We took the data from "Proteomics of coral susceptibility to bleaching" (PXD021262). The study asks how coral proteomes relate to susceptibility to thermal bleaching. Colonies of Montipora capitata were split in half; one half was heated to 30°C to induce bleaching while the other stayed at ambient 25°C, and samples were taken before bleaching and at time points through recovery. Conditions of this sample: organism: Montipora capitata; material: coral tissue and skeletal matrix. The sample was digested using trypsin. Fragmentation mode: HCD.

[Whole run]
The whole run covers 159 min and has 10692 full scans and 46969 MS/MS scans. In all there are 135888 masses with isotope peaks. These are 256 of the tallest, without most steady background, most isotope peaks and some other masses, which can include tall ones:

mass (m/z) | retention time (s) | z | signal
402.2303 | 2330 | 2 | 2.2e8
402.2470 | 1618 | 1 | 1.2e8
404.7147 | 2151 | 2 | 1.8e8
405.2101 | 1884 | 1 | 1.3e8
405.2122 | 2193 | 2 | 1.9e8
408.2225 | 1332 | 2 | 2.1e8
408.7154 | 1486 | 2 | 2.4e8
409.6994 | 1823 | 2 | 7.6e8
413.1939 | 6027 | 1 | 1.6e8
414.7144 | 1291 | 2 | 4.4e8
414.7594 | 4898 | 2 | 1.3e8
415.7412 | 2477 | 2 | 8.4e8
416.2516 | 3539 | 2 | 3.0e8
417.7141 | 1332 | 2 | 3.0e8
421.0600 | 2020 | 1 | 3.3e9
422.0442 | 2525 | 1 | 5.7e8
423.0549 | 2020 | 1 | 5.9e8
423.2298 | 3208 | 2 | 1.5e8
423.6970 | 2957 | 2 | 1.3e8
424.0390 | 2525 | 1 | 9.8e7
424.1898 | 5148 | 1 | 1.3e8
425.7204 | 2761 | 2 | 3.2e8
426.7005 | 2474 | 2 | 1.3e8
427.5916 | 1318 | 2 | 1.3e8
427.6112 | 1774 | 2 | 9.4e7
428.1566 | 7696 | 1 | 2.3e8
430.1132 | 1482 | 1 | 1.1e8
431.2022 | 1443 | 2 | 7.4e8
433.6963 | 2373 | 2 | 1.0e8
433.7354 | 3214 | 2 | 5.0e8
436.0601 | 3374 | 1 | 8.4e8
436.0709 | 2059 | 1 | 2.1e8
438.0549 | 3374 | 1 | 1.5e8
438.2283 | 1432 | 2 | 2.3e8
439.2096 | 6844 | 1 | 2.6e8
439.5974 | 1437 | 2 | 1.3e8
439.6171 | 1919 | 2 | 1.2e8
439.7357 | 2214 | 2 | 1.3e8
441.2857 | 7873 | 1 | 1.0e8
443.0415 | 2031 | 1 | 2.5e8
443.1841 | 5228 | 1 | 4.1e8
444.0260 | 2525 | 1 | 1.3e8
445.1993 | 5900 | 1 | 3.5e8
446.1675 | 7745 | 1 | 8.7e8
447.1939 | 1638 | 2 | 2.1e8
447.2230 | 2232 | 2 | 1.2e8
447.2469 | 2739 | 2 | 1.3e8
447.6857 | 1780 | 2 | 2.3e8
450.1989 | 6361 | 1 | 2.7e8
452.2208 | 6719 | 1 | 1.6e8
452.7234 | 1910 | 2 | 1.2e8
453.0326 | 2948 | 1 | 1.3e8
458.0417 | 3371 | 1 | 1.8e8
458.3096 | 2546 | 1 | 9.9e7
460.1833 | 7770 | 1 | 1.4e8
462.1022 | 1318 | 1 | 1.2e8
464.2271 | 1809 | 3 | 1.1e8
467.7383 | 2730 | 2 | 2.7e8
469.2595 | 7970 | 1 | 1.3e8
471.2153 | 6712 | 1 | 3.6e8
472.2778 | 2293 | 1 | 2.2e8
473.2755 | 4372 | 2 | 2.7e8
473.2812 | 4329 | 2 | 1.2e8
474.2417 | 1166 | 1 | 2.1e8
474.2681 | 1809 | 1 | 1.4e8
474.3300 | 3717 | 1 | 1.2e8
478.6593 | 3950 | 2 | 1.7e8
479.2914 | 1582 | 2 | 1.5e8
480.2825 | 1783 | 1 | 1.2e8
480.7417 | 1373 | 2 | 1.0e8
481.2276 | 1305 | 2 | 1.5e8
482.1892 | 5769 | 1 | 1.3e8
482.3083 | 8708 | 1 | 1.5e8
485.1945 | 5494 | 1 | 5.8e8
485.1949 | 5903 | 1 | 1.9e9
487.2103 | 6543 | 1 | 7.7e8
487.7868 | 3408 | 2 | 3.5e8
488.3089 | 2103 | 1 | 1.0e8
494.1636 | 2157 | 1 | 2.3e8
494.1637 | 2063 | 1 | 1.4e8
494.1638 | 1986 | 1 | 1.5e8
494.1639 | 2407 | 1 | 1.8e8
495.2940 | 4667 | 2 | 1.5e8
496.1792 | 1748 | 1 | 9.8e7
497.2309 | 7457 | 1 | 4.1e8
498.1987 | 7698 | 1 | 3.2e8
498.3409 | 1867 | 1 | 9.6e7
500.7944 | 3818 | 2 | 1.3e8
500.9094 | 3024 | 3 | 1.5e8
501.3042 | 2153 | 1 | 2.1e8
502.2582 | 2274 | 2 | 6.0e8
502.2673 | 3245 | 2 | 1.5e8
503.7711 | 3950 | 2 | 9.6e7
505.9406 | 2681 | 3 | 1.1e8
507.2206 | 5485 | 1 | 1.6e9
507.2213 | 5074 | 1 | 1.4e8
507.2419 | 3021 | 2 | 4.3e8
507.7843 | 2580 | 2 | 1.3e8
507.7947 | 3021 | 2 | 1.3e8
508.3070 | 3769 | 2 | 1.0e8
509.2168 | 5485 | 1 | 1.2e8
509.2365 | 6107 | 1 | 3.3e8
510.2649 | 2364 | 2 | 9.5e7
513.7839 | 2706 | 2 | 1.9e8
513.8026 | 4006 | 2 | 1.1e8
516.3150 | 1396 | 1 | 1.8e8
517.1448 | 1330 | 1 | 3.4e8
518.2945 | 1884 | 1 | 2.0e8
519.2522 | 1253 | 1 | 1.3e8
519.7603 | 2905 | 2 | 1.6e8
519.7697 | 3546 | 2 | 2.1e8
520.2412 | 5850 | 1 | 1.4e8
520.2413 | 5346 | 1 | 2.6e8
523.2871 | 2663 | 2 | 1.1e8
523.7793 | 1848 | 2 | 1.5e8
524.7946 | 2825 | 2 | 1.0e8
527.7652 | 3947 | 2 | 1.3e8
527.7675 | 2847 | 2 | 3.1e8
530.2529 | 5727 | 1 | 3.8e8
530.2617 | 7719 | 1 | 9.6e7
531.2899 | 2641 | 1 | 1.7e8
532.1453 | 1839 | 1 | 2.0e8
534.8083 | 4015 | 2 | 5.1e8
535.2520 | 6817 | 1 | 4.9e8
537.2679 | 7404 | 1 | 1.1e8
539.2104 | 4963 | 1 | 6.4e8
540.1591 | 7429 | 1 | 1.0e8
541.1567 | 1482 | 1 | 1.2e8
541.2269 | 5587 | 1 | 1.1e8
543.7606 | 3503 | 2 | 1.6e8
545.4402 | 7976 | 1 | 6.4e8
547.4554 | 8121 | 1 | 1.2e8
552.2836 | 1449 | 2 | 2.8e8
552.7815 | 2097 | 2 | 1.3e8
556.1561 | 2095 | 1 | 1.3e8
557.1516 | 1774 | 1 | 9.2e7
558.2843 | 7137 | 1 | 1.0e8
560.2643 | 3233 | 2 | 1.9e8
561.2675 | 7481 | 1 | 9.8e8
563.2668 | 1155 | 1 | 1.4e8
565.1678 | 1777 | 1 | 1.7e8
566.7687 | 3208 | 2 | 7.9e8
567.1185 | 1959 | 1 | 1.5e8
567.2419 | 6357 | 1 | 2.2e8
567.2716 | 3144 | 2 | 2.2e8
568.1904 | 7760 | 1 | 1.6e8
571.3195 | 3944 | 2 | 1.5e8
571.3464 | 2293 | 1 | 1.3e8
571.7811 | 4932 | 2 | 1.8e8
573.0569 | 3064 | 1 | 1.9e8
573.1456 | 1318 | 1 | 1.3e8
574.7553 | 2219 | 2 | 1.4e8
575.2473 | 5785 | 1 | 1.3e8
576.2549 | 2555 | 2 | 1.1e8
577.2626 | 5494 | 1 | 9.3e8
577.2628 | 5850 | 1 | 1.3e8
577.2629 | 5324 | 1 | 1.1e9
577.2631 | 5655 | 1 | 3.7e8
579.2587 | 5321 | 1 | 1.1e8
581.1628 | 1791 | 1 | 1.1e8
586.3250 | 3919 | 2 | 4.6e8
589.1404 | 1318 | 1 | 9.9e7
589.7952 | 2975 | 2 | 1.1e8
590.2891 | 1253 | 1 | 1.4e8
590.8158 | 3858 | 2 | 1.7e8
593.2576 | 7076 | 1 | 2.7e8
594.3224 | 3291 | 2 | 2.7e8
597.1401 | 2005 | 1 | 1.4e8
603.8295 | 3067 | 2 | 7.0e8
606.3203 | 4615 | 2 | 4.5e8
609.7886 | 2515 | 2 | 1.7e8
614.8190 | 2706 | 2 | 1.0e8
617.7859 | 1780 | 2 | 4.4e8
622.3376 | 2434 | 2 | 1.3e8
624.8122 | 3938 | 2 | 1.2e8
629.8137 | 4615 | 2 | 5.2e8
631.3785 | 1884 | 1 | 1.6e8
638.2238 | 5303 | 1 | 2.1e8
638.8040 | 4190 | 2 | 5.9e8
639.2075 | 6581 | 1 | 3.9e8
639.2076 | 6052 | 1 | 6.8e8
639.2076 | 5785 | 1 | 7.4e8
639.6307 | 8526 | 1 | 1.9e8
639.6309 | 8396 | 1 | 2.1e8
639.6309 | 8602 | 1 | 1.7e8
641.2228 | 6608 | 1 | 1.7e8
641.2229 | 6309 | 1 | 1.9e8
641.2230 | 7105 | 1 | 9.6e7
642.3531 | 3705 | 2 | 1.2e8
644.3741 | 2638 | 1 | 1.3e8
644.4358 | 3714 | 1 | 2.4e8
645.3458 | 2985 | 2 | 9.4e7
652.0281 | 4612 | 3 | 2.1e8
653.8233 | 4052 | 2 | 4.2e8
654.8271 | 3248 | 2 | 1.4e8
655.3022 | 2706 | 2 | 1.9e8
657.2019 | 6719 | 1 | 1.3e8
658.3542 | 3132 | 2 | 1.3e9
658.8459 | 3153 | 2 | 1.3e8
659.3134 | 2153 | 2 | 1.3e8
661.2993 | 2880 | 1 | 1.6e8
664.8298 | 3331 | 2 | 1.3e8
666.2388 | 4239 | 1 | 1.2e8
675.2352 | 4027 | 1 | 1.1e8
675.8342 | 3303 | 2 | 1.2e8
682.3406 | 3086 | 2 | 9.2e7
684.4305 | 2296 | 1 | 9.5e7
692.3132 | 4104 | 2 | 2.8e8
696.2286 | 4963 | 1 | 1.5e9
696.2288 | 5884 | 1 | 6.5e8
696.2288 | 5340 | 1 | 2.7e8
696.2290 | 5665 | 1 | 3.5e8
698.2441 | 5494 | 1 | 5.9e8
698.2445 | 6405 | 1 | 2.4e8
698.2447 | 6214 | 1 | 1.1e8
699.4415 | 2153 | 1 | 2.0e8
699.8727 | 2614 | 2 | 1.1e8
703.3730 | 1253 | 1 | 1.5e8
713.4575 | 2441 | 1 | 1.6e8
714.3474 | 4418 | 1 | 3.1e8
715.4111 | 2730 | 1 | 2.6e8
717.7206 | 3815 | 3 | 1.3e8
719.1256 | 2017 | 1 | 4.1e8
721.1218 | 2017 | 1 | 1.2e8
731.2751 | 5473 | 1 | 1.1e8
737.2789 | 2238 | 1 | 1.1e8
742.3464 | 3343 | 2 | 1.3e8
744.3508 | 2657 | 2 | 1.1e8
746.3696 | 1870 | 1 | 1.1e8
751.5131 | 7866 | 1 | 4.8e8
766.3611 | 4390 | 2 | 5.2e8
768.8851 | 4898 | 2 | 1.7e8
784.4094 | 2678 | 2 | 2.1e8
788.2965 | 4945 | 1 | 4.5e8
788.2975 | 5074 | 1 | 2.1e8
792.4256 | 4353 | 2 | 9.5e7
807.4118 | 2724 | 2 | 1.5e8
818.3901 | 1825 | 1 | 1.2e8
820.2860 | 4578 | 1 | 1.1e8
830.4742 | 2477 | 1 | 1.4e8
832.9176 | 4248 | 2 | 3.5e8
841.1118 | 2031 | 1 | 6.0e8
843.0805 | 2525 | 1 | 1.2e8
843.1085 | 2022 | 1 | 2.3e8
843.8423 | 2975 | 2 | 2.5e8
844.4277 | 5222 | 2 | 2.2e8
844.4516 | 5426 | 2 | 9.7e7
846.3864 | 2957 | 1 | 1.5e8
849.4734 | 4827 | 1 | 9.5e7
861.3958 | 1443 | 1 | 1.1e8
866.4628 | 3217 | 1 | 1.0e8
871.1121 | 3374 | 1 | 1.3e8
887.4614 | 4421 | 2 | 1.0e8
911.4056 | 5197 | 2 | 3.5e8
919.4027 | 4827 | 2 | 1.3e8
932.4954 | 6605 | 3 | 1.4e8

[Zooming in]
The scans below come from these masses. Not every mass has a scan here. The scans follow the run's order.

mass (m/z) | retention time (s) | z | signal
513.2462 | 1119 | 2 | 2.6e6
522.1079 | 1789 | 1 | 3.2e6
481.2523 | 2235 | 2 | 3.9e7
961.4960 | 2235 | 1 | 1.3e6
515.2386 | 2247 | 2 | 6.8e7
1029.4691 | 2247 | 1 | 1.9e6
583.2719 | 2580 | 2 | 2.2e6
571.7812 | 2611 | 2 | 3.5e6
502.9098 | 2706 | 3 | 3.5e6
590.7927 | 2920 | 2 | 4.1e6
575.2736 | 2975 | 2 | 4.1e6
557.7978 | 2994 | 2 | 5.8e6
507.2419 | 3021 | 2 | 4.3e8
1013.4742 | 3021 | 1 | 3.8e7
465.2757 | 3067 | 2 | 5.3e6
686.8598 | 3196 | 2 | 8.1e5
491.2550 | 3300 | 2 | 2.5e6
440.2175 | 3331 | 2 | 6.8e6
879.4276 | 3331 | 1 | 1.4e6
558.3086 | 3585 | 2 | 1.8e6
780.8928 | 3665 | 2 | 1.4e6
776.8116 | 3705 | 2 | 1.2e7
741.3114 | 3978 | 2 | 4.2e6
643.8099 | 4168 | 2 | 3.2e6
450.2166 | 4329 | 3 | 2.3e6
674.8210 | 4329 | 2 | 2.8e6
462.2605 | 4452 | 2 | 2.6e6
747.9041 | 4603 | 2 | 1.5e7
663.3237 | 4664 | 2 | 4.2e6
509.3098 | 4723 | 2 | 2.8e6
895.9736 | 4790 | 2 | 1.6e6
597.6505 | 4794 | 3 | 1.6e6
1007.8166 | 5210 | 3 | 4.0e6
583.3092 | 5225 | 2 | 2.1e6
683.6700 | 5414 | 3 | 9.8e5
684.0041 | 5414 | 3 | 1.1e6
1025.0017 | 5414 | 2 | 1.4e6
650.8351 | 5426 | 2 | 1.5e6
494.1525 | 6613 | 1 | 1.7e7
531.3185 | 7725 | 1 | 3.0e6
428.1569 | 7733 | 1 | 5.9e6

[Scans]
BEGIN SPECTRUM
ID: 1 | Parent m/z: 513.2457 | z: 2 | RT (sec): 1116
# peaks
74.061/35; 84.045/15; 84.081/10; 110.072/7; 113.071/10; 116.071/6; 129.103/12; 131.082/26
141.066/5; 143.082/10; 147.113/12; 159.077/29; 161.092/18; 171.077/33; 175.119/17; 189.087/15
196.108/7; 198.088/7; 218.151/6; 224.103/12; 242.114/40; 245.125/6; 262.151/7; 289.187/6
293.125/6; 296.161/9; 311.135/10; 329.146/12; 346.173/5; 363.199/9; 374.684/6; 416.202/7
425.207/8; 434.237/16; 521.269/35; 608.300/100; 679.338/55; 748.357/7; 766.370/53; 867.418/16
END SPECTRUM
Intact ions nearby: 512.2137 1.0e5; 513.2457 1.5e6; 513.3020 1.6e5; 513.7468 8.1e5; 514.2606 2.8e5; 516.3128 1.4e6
Peaks accounted for:
ion	m/z
y6	608.300
y7	679.338
y8	766.370
b3-18	242.114
y5	521.269
imm T	74.061
internal-ST-18	171.077
b2	159.077
a2	131.082
internal-ST-28	161.092
y1	175.119
y4	434.237
y9	867.418
internal-ST	189.087
b4-18	329.146
y3	363.199
y9-18^2	425.207
y8-18	748.357
y2	262.151
y2-17	245.125
y8-18^2	374.684
b2-18	141.066
y3-17	346.173
Putative IDs:
1. ASTSASSATSR (almost certain, 99%)

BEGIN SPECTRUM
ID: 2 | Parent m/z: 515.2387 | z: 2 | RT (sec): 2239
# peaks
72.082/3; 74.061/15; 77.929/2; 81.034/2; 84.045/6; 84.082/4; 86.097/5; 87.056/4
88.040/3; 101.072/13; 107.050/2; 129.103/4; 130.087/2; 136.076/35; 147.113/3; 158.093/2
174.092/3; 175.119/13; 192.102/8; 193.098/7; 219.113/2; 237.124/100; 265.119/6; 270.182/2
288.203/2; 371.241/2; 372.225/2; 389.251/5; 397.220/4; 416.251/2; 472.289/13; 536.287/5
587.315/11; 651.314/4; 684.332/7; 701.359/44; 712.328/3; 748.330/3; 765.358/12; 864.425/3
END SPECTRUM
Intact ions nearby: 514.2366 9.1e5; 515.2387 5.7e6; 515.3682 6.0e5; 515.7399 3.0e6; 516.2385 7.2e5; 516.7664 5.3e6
Peaks accounted for:
ion	m/z
a2	237.124
y6-64	701.359
imm Y	136.076
a1	74.061
y1	175.119
y4-64	472.289
y6	765.358
y5-64	587.315
b2	265.119
imm L/I	86.097
y4	536.287
y3	389.251
imm N	87.056
y5	651.314
y7-64	864.425
imm D	88.040
y6-17	748.330
y2	288.203
y3-17	372.225
y1-17	158.093
y3-18	371.241
Putative IDs:
1. TYNDM[Oxidation]TIR (almost certain, 99%)

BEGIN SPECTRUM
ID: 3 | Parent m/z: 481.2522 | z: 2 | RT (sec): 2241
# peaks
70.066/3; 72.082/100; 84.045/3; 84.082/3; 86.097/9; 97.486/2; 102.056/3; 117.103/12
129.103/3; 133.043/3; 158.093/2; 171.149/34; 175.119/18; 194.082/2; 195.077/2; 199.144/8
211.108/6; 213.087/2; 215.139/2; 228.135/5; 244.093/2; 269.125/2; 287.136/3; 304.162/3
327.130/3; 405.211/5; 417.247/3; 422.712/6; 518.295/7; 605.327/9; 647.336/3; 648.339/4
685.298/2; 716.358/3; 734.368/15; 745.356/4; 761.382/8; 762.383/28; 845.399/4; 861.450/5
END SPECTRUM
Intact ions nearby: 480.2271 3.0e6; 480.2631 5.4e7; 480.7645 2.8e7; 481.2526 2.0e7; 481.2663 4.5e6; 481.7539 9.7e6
Peaks accounted for:
ion	m/z
imm V	72.082
y1	175.119
y6	734.368
imm L/I	86.097
y5	605.327
y4	518.295
y7-18^2	422.712
b2-17	211.108
y3	405.211
b2	228.135
y7-17	845.399
y6-18	716.358
y2-17	287.136
imm E-18	84.045
y2	304.162
imm E	102.056
y1-17	158.093
internal-LT	215.139
Putative IDs:
1. VQESLTER (almost certain, 99%)

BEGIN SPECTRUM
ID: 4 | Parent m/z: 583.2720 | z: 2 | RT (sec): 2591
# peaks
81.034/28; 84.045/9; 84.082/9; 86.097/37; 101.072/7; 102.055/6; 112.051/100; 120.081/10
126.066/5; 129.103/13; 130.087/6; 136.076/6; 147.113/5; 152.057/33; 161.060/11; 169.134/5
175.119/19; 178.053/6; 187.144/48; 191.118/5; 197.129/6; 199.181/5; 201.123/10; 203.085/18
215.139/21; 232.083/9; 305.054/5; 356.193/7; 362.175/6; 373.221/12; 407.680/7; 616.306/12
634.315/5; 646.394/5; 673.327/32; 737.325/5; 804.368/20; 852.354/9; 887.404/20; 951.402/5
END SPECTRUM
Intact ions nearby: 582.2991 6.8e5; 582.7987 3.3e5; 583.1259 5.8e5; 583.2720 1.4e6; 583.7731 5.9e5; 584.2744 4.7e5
Peaks accounted for:
ion	m/z
a2	187.144
imm L/I	86.097
y7	673.327
b2	215.139
y8	804.368
y9-64	887.404
y1	175.119
y3	373.221
y6	616.306
imm E-18	84.045
y3-17	356.193
imm E	102.055
b3	362.175
b2-18	197.129
y9	951.402
Putative IDs:
1. TIM[Oxidation]MGGGEPTR (almost certain, 99%)

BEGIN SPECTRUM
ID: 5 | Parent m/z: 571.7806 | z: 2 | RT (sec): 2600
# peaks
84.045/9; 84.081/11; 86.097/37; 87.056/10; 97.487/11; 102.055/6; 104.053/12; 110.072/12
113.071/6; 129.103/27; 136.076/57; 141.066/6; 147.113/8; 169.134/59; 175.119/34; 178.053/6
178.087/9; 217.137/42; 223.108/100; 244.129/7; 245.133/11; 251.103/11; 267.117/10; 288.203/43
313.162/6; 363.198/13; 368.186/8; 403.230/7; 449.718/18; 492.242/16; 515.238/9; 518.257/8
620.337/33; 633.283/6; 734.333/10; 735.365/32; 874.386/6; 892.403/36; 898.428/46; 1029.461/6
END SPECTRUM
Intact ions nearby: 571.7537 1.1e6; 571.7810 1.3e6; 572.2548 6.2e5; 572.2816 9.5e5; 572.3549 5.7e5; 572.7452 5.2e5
Peaks accounted for:
ion	m/z
imm Y	136.076
y7	898.428
a2	217.137
imm L/I	86.097
y1	175.119
y5	620.337
y6	735.365
y7^2	449.718
y4	492.242
y3	363.198
imm M	104.053
imm K-17	84.081
b2	245.133
imm E-18	84.045
y8^2	515.238
y6^2	368.186
internal-DK	244.129
imm E	102.055
y8	1029.461
Putative IDs:
1. LMYDKETSR (almost certain, 99%)

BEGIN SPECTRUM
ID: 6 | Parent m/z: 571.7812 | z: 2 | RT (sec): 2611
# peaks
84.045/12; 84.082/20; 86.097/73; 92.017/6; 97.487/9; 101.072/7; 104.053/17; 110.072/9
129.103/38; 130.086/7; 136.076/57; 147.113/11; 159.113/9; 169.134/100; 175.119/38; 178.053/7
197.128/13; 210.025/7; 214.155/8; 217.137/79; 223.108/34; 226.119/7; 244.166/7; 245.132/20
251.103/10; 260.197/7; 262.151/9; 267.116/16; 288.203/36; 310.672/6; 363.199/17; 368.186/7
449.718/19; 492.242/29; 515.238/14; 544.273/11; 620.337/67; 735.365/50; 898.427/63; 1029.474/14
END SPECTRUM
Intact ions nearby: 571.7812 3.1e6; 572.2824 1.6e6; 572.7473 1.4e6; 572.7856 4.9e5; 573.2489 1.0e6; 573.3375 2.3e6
The same precursor as scan 5 and at about the same time. Recurring here: scan 5's y4, y5, y6, y6^2, y7, y7^2, y8 and y8^2.
Peaks accounted for:
ion	m/z
a2	217.137
imm L/I	86.097
y5	620.337
y7	898.427
imm Y	136.076
y6	735.365
y1	175.119
y4	492.242
b2	245.132
imm K-17	84.082
y7^2	449.718
y3	363.199
imm M	104.053
y8^2	515.238
y8	1029.474
imm E-18	84.045
y2	262.151
y6^2	368.186
y5^2	310.672
Putative IDs:
1. LMYDKETSR (almost certain, 99%)

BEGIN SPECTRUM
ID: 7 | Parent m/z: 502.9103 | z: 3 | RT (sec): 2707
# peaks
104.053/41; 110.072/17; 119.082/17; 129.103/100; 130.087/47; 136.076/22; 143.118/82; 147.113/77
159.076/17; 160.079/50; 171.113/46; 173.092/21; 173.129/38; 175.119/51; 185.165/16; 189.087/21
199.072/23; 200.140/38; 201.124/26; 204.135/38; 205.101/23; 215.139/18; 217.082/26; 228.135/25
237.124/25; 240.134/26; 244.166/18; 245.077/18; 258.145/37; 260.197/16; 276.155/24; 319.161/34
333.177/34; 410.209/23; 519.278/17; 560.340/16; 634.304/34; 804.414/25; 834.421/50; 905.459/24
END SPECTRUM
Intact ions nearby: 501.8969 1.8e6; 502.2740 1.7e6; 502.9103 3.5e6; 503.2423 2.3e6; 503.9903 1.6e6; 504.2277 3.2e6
Peaks accounted for:
ion	m/z
y1-18	129.103
y1	147.113
y1-17	130.087
imm M	104.053
y2-18	258.145
y3	333.177
y7	804.414
y2	276.155
a2	205.101
y5	560.340
Putative IDs:
1. MTQDNLEDVKGEK (highly likely, 90%)

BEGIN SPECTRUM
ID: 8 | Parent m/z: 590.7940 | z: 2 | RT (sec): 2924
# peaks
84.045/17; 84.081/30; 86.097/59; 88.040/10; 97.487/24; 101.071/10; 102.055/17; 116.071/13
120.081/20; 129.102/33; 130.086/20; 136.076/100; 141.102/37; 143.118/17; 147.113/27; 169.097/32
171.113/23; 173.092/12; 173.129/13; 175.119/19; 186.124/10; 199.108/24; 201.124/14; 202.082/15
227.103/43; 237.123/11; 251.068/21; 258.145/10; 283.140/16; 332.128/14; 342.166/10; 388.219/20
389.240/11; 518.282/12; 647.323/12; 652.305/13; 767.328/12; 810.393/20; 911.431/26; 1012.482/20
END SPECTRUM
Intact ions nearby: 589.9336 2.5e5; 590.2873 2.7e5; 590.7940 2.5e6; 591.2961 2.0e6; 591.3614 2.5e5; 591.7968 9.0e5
Peaks accounted for:
ion	m/z
imm Y	136.076
imm L/I	86.097
a2	141.102
y1-18	129.102
b2	169.097
imm K-17	84.081
y1	147.113
y7	911.431
internal-PT	199.108
internal-PT-28	171.113
y6	810.393
y1-17	130.086
y8	1012.482
imm E-18	84.045
imm E	102.055
y4	518.282
y5	647.323
y3	389.240
y2-18	258.145
Putative IDs:
1. APTTYEEIEK (almost certain, 99%)

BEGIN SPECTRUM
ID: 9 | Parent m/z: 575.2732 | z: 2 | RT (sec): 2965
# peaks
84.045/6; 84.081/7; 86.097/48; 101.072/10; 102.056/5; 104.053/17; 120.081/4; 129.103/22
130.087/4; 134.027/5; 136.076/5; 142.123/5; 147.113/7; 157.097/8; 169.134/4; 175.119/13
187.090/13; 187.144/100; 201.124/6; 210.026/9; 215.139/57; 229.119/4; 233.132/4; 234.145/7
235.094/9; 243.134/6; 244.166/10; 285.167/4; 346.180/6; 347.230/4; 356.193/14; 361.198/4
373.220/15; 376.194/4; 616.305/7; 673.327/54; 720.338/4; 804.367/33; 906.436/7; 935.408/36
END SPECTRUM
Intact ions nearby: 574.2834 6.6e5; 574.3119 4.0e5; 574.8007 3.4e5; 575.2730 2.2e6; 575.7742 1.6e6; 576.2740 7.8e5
Compared with scan 4, this peptide measures about 16.00 Da lighter. Recurring here: that scan's b2, y1, y3, y6, y7 and y8. Shifted by that mass: scan 4's b3 to 346.180, y9 to 935.408.
Peaks accounted for:
ion	m/z
a2	187.144
b2	215.139
y7	673.327
imm L/I	86.097
y9	935.408
y8	804.367
imm M	104.053
y3	373.220
y3-17	356.193
y1	175.119
y6	616.305
b3	346.180
imm E-18	84.045
imm E	102.056
Putative IDs:
1. TIMMGGGEPTR (almost certain, 99%)

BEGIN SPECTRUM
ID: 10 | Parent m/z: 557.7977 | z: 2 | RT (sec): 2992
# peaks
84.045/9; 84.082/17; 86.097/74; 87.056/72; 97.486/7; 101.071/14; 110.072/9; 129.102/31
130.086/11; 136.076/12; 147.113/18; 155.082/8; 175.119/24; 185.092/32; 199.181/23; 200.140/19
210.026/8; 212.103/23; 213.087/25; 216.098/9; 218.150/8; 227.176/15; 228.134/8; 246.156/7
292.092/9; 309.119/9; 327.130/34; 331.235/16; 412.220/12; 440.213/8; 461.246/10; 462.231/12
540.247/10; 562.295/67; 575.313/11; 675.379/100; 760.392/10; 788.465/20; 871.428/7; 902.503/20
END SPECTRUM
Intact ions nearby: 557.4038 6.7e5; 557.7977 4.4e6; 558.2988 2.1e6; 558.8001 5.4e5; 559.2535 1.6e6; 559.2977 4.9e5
Peaks accounted for:
ion	m/z
y6	675.379
imm L/I	86.097
imm N	87.056
y5	562.295
b3	327.130
a2	185.092
b2	213.087
y1	175.119
internal-II-28	199.181
internal-PN	212.103
y7	788.465
y8	902.503
internal-NI-28	200.140
internal-II	227.176
a4	412.220
y4	461.246
internal-TN	216.098
b3-18	309.119
internal-NI	228.134
b4	440.213
y2	246.156
Putative IDs:
1. DPNIITNTAR (almost certain, 99%)

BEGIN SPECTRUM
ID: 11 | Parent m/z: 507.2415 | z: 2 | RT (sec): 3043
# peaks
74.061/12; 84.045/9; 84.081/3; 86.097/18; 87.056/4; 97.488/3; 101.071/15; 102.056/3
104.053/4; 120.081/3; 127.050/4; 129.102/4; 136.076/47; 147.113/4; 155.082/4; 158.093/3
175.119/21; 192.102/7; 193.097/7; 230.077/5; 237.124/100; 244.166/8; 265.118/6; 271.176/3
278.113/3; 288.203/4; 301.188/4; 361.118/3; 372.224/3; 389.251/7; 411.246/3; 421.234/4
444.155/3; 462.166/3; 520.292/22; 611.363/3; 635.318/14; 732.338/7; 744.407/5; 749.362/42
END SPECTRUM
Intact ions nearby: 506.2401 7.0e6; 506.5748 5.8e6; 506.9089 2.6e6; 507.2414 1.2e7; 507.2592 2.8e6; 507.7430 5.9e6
Compared with scan 2, the neutral mass is about 15.99 Da lighter. The peaks in common include that scan's b2, y1, y2 and y3. Moved by the same mass: that scan's y4 to 520.292, y5 to 635.318, y6 to 749.362.
Peaks accounted for:
ion	m/z
a2	237.124
imm Y	136.076
y6	749.362
y4	520.292
y1	175.119
imm L/I	86.097
y5	635.318
a1	74.061
y6-17	732.338
y3	389.251
b2	265.118
internal-ND	230.077
y2	288.203
imm N	87.056
imm M	104.053
y2-17	271.176
internal-NDMT	462.166
y3-17	372.224
y1-17	158.093
internal-NDM	361.118
internal-YN	278.113
Putative IDs:
1. TYNDMTIR (almost certain, 99%)

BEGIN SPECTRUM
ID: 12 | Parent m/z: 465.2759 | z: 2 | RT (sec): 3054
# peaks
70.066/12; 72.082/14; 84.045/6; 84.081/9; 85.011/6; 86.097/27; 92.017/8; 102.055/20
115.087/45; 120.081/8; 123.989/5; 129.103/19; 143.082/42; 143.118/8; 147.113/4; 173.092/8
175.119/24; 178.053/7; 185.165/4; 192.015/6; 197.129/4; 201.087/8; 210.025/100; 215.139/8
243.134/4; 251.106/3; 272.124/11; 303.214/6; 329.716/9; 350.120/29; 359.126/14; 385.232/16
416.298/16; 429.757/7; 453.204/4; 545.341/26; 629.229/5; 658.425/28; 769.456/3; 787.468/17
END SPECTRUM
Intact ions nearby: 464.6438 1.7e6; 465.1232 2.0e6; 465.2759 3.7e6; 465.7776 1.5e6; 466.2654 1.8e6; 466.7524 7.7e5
Peaks accounted for:
ion	m/z
a2	115.087
b2	143.082
y5	658.425
imm L/I	86.097
y4	545.341
imm E	102.055
y1-18	129.103
y6	787.468
y3	416.298
y6-18^2	385.232
b3	272.124
imm K-17	84.081
y5^2	329.716
internal-AE	201.087
internal-EI-28	215.139
internal-AE-28	173.092
y7^2	429.757
imm E-18	84.045
internal-EI	243.134
y1	147.113
y6-18	769.456
Putative IDs:
1. AAEIERLK (almost certain, 98%)

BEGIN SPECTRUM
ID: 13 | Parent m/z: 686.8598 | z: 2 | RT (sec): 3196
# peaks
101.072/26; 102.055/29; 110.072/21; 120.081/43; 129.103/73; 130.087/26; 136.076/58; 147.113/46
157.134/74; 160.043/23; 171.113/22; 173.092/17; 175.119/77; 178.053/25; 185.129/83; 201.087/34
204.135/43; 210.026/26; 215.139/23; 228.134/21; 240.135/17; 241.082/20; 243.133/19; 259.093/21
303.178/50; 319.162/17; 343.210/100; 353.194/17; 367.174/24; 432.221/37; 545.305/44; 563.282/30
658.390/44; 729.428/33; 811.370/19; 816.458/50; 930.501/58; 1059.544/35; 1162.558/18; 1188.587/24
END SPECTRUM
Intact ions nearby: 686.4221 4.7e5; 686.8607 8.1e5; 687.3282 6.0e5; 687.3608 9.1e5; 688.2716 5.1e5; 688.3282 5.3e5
Peaks accounted for:
ion	m/z
b2	185.129
y1	175.119
a2	157.134
y8	930.501
y7	816.458
y2	303.178
y5	658.390
y4	545.305
y3	432.221
y9	1059.544
internal-AE	201.087
y6	729.428
imm E	102.055
imm Q	101.072
y10	1188.587
internal-IE-28	215.139
internal-EE	259.093
internal-EE-18	241.082
internal-IE	243.133
internal-AE-28	173.092
Putative IDs:
1. LAEENSALIEQR (almost certain, 99%)

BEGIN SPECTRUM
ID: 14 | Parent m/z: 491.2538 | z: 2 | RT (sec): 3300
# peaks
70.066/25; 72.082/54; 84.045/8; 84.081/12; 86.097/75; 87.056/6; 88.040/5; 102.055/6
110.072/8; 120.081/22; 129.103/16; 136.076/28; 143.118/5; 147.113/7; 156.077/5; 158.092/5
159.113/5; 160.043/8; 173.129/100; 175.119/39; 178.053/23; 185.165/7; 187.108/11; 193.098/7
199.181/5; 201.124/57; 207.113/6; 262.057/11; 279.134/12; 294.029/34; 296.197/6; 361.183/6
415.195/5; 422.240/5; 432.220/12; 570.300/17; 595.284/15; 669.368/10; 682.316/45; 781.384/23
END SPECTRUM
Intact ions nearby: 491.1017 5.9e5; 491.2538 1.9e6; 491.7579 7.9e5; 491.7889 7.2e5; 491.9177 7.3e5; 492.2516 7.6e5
Peaks accounted for:
ion	m/z
a2	173.129
imm L/I	86.097
b2	201.124
imm V	72.082
y6	682.316
y1	175.119
imm Y	136.076
y7	781.384
y5	595.284
y4	432.220
internal-VS	187.108
y3	361.183
imm D	88.040
internal-VS-28	159.113
y1-17	158.092
y4-17	415.195
Putative IDs:
1. SLVSYAADR (almost certain, 99%)

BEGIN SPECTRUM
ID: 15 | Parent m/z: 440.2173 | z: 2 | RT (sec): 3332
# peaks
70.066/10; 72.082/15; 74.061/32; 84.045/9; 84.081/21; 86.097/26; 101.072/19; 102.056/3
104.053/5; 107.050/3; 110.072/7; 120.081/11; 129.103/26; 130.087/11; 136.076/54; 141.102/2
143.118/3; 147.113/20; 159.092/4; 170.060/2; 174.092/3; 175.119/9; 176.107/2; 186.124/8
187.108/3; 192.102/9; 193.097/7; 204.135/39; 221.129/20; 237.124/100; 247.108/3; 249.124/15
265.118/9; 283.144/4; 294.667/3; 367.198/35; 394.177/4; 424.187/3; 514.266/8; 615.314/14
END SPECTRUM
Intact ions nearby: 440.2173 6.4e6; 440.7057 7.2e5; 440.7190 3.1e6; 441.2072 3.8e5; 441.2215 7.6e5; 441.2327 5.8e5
Peaks accounted for:
ion	m/z
a2	237.124
imm Y	136.076
y2	204.135
y3	367.198
a1	74.061
y1-18	129.103
imm K-17	84.081
y1	147.113
y4-17^2	249.124
y5	615.314
imm F	120.081
y1-17	130.087
b2	265.118
y2-18	186.124
y4	514.266
b2-18	247.108
y2-17	187.108
Putative IDs:
1. TYTFYGK (almost certain, 99%)

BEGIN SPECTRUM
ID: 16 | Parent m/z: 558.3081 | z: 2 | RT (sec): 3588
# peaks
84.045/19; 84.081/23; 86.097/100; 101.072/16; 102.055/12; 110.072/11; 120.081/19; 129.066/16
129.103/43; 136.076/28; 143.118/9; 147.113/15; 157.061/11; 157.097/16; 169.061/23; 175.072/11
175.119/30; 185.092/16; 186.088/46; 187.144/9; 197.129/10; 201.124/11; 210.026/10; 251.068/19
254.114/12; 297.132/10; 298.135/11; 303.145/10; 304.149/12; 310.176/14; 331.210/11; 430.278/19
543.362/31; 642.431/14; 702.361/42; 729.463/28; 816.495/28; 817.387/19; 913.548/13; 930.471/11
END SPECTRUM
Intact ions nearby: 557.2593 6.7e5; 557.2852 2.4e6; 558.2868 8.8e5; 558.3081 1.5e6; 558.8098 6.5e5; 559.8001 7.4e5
Peaks accounted for:
ion	m/z
imm L/I	86.097
y5	543.362
y1	175.119
y8	816.495
y7	729.463
y4	430.278
y6	642.431
y9	913.548
y3	331.210
a2	175.072
Putative IDs:
1. SDPSSVLVVGR (almost certain, 99%)

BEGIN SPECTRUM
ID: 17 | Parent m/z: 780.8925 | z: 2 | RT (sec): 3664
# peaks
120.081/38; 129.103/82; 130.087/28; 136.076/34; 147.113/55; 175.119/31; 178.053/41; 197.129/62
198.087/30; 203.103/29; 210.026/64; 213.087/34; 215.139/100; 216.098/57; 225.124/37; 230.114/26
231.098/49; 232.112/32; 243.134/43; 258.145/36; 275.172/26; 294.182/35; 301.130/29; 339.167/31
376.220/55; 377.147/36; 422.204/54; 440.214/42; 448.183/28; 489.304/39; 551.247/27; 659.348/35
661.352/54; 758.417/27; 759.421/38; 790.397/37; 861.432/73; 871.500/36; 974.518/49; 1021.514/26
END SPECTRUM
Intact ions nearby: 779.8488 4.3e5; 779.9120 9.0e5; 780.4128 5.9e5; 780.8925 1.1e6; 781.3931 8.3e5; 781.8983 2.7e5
Peaks accounted for:
ion	m/z
a2	215.139
y1-18	129.103
y8	861.432
internal-NT	216.098
y1	147.113
y3	376.220
y6	661.352
internal-TE	231.098
y9	974.518
b2	243.134
b4-18	440.214
y4	489.304
b2-18	225.124
y7	790.397
y2-17	258.145
internal-TE-18	213.087
b3-18	339.167
internal-NT-18	198.087
internal-TE-28	203.103
y1-17	130.087
y2	275.172
internal-TQ	230.114
Putative IDs:
1. ELNTELAEGDITQK (almost certain, 99%)

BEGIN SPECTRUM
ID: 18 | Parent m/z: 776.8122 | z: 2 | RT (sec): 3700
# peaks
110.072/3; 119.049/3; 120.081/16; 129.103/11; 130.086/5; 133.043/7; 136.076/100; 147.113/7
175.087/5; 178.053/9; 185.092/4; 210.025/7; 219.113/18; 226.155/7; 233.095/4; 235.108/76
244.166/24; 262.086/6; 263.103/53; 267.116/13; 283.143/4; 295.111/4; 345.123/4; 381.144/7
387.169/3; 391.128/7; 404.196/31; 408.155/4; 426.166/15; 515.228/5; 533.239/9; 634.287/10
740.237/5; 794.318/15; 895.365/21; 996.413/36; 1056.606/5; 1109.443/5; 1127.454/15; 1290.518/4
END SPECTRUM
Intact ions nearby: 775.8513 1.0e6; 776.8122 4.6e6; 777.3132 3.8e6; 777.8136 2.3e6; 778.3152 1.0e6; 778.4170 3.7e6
Peaks accounted for:
ion	m/z
imm Y	136.076
a2	235.108
b2	263.103
y8	996.413
y3	404.196
y2	244.166
y7	895.365
imm F	120.081
y9	1127.454
y6	794.318
b3	426.166
internal-YM-28	267.116
y1-18	129.103
y5	634.287
y4	533.239
y1	147.113
internal-C[Carbamidomethyl]TE	391.128
imm C(cam)	133.043
y2-18	226.155
internal-TC[Carbamidomethyl]	262.086
y9-18	1109.443
y1-17	130.086
y4-18	515.228
y10	1290.518
internal-YM	295.111
b3-18	408.155
internal-MT	233.095
y3-17	387.169
Putative IDs:
1. DFYMTTC[Carbamidomethyl]TEC[Carbamidomethyl]PK (almost certain, 99%)

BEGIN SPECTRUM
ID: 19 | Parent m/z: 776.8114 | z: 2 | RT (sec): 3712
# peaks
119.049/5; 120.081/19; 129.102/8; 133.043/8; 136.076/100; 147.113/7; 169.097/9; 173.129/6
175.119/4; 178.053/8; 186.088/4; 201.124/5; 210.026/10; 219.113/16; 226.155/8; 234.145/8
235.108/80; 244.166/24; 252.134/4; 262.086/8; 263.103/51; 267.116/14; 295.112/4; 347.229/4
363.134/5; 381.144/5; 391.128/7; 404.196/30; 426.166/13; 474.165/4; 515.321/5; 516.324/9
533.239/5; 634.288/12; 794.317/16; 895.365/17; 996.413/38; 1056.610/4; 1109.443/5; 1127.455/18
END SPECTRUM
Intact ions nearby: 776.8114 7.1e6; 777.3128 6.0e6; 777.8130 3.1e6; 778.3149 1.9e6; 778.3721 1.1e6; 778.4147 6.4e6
Same precursor as scan 18 and at about the same time. Recurring here: that scan's y2, y3, y4, y5, y6, y7, y8 and y9.
Peaks accounted for:
ion	m/z
imm Y	136.076
a2	235.108
b2	263.103
y8	996.413
y3	404.196
y2	244.166
imm F	120.081
y9	1127.455
y7	895.365
y6	794.317
internal-YM-28	267.116
b3	426.166
y5	634.288
y2-18	226.155
y1-18	129.102
imm C(cam)	133.043
internal-TC[Carbamidomethyl]	262.086
internal-C[Carbamidomethyl]TE	391.128
y1	147.113
y4	533.239
internal-TTC[Carbamidomethyl]	363.134
y9-18	1109.443
internal-YM	295.112
Putative IDs:
1. DFYMTTC[Carbamidomethyl]TEC[Carbamidomethyl]PK (almost certain, 99%)

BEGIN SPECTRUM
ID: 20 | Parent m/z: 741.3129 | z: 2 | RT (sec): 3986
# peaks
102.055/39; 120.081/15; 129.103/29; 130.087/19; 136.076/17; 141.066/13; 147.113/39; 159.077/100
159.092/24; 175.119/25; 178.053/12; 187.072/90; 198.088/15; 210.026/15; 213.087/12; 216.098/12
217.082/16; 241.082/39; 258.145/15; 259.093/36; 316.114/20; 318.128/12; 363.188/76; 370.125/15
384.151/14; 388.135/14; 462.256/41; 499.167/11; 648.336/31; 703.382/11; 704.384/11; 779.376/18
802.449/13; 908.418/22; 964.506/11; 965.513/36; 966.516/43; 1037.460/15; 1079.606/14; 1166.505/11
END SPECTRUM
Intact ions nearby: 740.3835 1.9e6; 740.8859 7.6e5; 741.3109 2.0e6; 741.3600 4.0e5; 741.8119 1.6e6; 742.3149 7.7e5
Peaks accounted for:
ion	m/z
a2	159.077
b2	187.072
y3	363.188
y4	462.256
internal-EE-18	241.082
y1	147.113
imm E	102.055
internal-EE	259.093
y5	648.336
y1-18	129.103
imm W	159.092
y7	908.418
b3	316.114
y1-17	130.087
y6	779.376
internal-SE	217.082
internal-EEE-18	370.125
y8	1037.460
y2-18	258.145
internal-EEE	388.135
internal-MW	318.128
y9	1166.505
Putative IDs:
1. DAEEEEMWVSEK (almost certain, 99%)

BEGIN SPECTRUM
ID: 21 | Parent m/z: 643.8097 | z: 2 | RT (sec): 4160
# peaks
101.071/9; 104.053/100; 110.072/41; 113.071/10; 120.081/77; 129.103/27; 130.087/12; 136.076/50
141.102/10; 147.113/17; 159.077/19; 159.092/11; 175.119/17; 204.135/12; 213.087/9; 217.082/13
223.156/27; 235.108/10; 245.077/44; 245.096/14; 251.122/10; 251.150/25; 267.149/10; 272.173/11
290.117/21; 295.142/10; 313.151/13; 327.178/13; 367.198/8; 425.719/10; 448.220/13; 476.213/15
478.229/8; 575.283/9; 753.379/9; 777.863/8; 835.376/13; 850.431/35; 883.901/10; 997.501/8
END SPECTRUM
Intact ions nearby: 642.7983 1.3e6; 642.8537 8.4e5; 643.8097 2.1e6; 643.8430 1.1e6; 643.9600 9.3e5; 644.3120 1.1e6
Peaks accounted for:
ion	m/z
imm M	104.053
imm F	120.081
imm Y	136.076
y7	850.431
y1-18	129.103
b3	290.117
b2	159.077
y1	147.113
internal-PTNY	476.213
internal-PTN	313.151
y1-17	130.087
internal-PTN-18	295.142
y7^2	425.719
y6	753.379
internal-PTNYV	575.283
internal-TNYV	478.229
y8	997.501
Putative IDs:
1. TGMFPTNYVEK (almost certain, 99%)

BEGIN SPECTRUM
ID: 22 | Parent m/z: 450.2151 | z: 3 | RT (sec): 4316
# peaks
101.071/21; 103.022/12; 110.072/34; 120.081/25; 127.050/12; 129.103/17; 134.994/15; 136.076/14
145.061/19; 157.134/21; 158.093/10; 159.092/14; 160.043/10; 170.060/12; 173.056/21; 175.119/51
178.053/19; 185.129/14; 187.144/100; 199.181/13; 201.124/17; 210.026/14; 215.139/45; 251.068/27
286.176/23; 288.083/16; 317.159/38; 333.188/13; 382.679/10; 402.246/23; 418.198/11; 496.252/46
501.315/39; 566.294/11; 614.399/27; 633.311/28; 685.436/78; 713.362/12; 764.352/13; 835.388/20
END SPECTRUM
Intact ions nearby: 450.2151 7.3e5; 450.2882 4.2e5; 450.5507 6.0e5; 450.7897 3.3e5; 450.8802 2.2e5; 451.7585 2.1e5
Peaks accounted for:
ion	m/z
y1	175.119
y4	496.252
y5^2	317.159
imm H	110.072
y5	633.311
b2	173.056
y7	835.388
a2	145.061
b3	288.083
imm Y	136.076
y3	333.188
y6	764.352
y7^2	418.198
y1-17	158.093
y6^2	382.679
Putative IDs:
1. DGDLLAMHYTGR (almost certain, 99%)

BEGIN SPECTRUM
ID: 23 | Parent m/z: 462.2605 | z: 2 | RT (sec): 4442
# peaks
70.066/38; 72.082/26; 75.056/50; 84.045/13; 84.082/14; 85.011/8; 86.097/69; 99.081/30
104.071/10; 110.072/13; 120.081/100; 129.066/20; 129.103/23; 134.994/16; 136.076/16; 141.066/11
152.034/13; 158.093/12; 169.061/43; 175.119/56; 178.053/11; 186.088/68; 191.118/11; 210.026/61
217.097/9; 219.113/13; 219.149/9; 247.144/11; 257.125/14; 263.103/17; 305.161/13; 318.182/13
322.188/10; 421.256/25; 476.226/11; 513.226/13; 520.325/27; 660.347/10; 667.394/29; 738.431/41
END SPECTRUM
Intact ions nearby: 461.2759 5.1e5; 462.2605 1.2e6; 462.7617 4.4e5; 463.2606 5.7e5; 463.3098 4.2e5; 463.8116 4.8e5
Peaks accounted for:
ion	m/z
imm F	120.081
b2	186.088
y1	175.119
b2-17	169.061
y6	738.431
y5	667.394
y4	520.325
imm V	72.082
y3	421.256
b3	257.125
y2-17	305.161
internal-AF	219.113
imm Q-17	84.045
internal-AFV	318.182
a2	158.093
internal-FV	247.144
internal-AF-28	191.118
y2	322.188
internal-FV-28	219.149
Putative IDs:
1. GQAFVVFR (almost certain, 99%)

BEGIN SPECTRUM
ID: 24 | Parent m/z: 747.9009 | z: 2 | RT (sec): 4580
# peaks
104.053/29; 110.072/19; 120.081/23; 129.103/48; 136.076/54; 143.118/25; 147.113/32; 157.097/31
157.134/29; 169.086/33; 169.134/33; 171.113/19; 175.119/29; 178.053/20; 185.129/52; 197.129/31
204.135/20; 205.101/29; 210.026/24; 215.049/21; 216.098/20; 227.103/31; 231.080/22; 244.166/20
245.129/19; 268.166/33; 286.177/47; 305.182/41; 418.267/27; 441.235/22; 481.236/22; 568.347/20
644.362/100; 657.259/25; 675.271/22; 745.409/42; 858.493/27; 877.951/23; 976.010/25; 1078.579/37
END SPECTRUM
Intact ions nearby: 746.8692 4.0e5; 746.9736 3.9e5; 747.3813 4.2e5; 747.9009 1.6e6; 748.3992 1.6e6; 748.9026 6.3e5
Peaks accounted for:
ion	m/z
y6	644.362
imm Y	136.076
b2	185.129
y1-18	129.103
b3	286.177
y7	745.409
y3	305.182
y10	1078.579
b3-18	268.166
y1	147.113
internal-PE	227.103
a2	157.134
imm M	104.053
y4	418.267
y8	858.493
internal-ITPE	441.235
y2	204.135
Putative IDs:
1. LATMGYITPEITGK (almost certain, 99%)

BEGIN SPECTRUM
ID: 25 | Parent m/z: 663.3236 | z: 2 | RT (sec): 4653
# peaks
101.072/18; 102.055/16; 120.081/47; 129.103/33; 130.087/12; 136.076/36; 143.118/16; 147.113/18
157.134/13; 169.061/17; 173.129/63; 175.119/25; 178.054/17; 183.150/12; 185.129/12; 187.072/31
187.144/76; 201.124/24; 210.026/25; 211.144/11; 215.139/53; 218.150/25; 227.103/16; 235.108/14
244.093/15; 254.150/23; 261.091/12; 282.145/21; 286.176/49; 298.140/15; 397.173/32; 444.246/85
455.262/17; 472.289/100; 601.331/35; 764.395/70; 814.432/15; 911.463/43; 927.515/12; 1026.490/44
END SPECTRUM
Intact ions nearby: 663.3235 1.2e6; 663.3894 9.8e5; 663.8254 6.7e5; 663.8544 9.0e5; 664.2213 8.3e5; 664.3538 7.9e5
Peaks accounted for:
ion	m/z
y4	472.289
y6	764.395
internal-IS-28	173.129
imm F	120.081
y8	1026.490
y7	911.463
imm Y	136.076
y5	601.331
b4-18	397.173
b2	187.072
y1	175.119
internal-IS	201.124
b3-18	282.145
y4-17	455.262
b2-18	169.061
internal-EP	227.103
a1	102.055
internal-PI-28	183.150
internal-PI	211.144
Putative IDs:
1. EGIDFYEPISR (almost certain, 99%)

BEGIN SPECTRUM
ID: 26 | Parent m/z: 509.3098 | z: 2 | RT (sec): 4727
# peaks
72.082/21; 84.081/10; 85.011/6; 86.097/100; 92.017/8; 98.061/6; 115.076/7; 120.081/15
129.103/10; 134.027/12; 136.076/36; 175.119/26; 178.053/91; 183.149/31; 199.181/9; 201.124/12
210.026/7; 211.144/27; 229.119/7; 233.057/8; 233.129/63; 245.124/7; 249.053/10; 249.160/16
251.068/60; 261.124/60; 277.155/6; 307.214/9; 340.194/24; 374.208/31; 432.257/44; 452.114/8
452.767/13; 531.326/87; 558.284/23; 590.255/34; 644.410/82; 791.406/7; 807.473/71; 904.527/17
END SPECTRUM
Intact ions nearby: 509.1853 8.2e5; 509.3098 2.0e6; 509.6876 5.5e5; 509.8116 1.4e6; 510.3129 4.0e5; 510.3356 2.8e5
Peaks accounted for:
ion	m/z
imm L/I	86.097
y5	531.326
y6	644.410
y7	807.473
internal-PY-28	233.129
internal-PY	261.124
y4	432.257
imm Y	136.076
a2	183.149
b3	374.208
b2	211.144
y1	175.119
imm V	72.082
y8	904.527
internal-YI-28	249.160
y8^2	452.767
internal-LS	201.124
y2-17	245.124
internal-YI	277.155
Putative IDs:
1. LPYIVGLSR (almost certain, 99%)

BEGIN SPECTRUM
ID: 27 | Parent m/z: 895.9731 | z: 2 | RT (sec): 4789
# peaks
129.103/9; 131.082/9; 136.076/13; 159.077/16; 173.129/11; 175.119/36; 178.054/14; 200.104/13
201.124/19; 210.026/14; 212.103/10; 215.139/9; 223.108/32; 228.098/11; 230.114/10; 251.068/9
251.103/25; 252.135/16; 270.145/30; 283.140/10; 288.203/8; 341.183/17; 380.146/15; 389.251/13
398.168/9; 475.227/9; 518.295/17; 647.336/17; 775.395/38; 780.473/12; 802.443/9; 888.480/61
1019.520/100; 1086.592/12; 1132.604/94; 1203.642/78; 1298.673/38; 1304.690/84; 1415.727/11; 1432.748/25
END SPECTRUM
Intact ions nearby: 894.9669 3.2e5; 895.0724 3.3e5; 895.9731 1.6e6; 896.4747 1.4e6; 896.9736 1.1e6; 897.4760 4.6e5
Peaks accounted for:
ion	m/z
y8	1019.520
y9	1132.604
y11	1304.690
y10	1203.642
y7	888.480
y6	775.395
y1	175.119
b3-18	270.145
y12	1432.748
b2	201.124
y4	518.295
y5	647.336
b4-18	341.183
internal-SA	159.077
internal-AQ	200.104
y3	389.251
a2	173.129
y12-17	1415.727
internal-QT	230.114
internal-QT-18	212.103
internal-SA-28	131.082
internal-TI	215.139
y2	288.203
Putative IDs:
1. LSSAQTALMLQEETIR (almost certain, 99%)

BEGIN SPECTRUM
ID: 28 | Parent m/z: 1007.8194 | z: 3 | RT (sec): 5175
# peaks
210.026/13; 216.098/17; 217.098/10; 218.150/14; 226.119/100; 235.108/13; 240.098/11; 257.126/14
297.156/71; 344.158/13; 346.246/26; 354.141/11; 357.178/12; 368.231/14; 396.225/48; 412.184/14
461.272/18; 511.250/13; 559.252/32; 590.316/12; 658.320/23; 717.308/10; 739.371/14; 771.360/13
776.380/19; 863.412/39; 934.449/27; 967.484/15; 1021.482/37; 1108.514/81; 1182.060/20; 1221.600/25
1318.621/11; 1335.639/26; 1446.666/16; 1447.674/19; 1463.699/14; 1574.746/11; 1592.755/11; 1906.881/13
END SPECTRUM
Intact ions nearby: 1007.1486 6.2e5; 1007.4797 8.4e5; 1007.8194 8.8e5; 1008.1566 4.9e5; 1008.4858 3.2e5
Peaks accounted for:
ion	m/z
y11	1108.514
y8	863.412
y10	1021.482
y9	934.449
y3	346.246
y12	1221.600
y7	776.380
y4	461.272
internal-ASG	216.098
y2	218.150
internal-SQQ	344.158
y10^2	511.250
a2	235.108
y5	590.316
internal-QLD	357.178
Putative IDs:
1. FDPQVVSQQLDQAQQSLSSASGEEDKAK via the M+1 peak (less likely, 25%)
2. FDPQVVSQQLDQAQ[Deamidated]QSLSSASGEEDKAK (less likely, 10%)
3. FDPQ[Deamidated]VVSQQLDQAQQSLSSASGEEDKAK (less likely, 10%)
4. FDPQVVSQ[Deamidated]QLDQAQQSLSSASGEEDKAK (less likely, 10%)

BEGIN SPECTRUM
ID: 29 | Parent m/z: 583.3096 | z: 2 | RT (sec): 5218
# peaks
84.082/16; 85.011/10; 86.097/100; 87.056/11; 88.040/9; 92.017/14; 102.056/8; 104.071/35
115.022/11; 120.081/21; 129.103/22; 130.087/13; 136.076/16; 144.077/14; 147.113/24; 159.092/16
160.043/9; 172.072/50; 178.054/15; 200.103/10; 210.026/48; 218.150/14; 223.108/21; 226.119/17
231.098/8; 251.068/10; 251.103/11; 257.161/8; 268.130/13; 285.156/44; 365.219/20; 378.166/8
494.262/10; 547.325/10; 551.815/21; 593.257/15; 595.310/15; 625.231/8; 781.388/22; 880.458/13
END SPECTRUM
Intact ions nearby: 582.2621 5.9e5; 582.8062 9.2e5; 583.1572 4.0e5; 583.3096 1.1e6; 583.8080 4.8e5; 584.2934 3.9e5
Peaks accounted for:
ion	m/z
imm L/I	86.097
b2	172.072
b3	285.156
y1	147.113
y6	781.388
y1-18	129.103
imm F	120.081
y3	365.219
imm W	159.092
imm K-17	84.082
y5	595.310
a2	144.077
y2	218.150
y1-17	130.087
b3-17	268.130
y7	880.458
a1	87.056
y4	494.262
imm E	102.056
a3	257.161
internal-TEF	378.166
internal-TE	231.098
Putative IDs:
1. NGIVWTEFAK via the M+1 peak (almost certain, 99%)

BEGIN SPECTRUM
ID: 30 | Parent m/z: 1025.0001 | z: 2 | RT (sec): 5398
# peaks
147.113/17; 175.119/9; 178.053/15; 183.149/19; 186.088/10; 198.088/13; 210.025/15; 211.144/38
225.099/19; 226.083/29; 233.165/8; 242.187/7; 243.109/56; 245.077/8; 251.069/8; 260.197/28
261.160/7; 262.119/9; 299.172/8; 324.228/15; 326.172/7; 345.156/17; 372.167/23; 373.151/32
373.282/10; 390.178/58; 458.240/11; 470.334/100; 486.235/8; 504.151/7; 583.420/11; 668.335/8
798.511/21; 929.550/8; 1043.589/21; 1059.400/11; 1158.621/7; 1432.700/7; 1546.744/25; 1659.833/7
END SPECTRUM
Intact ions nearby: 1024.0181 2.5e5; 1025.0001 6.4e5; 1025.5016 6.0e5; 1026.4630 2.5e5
Peaks accounted for:
ion	m/z
y4	470.334
b3	390.178
b2	243.109
internal-LP	211.144
b3-17	373.151
b2-17	226.083
y2	260.197
y16	1546.744
b3-18	372.167
y8	798.511
y11	1043.589
b2-18	225.099
internal-LP-28	183.149
y1	147.113
internal-LPL	324.228
y5	583.420
y3	373.282
internal-NF	262.119
internal-FI-28	233.165
y9	929.550
b4-17	486.235
y12	1158.621
y2-18	242.187
y17	1659.833
y14	1432.700
internal-FI	261.160
Putative IDs:
1. QNFIGGC[Carbamidomethyl]NDGGMGGTLPLLK (almost certain, 99%)

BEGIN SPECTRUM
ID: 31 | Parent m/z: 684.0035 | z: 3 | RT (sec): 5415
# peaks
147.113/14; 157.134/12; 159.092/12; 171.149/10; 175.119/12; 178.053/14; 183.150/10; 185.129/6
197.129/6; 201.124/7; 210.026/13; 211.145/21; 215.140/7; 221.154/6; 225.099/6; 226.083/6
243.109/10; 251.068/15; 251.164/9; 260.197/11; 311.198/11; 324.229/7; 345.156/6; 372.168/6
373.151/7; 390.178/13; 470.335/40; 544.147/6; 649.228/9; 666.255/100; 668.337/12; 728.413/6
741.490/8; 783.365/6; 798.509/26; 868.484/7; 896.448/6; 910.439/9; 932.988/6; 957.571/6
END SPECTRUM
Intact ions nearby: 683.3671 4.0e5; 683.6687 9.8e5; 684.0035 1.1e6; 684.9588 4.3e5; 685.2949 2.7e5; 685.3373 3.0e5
Peaks accounted for:
ion	m/z
y4	470.335
y8	798.509
y1	147.113
b3	390.178
y2	260.197
b2	243.109
y7	741.490
internal-LPL	324.229
b3-17	373.151
b2-18	225.099
b2-17	226.083
b3-18	372.168
Putative IDs:
1. QNFIGGC[Carbamidomethyl]NDGGMGGTLPLLK via the M+1 peak (highly likely, 90%)

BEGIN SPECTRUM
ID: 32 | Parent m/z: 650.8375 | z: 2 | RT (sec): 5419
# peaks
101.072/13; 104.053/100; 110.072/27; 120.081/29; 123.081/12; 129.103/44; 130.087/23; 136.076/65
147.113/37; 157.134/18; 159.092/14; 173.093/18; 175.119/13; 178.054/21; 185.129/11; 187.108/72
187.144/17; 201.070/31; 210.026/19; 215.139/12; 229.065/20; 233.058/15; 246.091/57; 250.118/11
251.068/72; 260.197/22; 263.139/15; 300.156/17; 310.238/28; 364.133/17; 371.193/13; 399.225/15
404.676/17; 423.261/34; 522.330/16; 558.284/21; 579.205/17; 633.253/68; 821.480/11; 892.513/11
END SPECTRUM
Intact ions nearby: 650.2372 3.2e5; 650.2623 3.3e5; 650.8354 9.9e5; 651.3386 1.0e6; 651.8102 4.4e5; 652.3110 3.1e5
Peaks accounted for:
ion	m/z
imm M	104.053
imm Y	136.076
b2	246.091
y1-18	129.103
y1	147.113
y3	423.261
y1-17	130.087
y2	260.197
b2-17	229.065
internal-DAI	300.156
y4	522.330
internal-DAIV	399.225
internal-ADAI	371.193
y8	892.513
y7	821.480
Putative IDs:
1. MNYADAIVYLK (almost certain, 99%)

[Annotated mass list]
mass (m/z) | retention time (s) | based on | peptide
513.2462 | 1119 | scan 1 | ASTSASSATSR
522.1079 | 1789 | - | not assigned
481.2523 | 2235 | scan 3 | VQESLTER
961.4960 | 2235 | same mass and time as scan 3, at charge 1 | VQESLTER
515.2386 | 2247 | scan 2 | TYNDM[Oxidation]TIR
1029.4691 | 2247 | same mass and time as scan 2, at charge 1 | TYNDM[Oxidation]TIR
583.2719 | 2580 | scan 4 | TIM[Oxidation]MGGGEPTR
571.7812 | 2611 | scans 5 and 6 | LMYDKETSR
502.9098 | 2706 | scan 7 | MTQDNLEDVKGEK
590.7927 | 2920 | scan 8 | APTTYEEIEK
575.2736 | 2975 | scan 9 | TIMMGGGEPTR
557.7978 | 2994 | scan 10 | DPNIITNTAR
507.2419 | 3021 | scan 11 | TYNDMTIR
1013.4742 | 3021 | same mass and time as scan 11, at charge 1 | TYNDMTIR
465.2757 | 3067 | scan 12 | AAEIERLK
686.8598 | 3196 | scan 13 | LAEENSALIEQR
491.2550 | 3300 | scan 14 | SLVSYAADR
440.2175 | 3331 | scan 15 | TYTFYGK
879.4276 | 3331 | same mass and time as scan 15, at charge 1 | TYTFYGK
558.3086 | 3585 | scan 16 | SDPSSVLVVGR
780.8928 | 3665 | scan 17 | ELNTELAEGDITQK
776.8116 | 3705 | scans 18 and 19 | DFYMTTC[Carbamidomethyl]TEC[Carbamidomethyl]PK
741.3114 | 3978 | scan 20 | DAEEEEMWVSEK
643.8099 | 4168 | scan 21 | TGMFPTNYVEK
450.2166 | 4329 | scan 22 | DGDLLAMHYTGR
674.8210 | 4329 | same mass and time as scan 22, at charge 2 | DGDLLAMHYTGR
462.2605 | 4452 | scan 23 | GQAFVVFR
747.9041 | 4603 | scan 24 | LATMGYITPEITGK
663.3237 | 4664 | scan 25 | EGIDFYEPISR
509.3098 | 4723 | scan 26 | LPYIVGLSR
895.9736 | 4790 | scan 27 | LSSAQTALMLQEETIR
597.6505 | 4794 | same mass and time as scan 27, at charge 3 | LSSAQTALMLQEETIR
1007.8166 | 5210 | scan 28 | FDPQVVSQQLDQAQQSLSSASGEEDKAK via the M+1 peak (only a guess)
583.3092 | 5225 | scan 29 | NGIVWTEFAK via the M+1 peak
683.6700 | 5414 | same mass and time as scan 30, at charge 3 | QNFIGGC[Carbamidomethyl]NDGGMGGTLPLLK
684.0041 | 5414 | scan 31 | QNFIGGC[Carbamidomethyl]NDGGMGGTLPLLK via the M+1 peak
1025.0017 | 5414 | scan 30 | QNFIGGC[Carbamidomethyl]NDGGMGGTLPLLK
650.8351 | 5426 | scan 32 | MNYADAIVYLK
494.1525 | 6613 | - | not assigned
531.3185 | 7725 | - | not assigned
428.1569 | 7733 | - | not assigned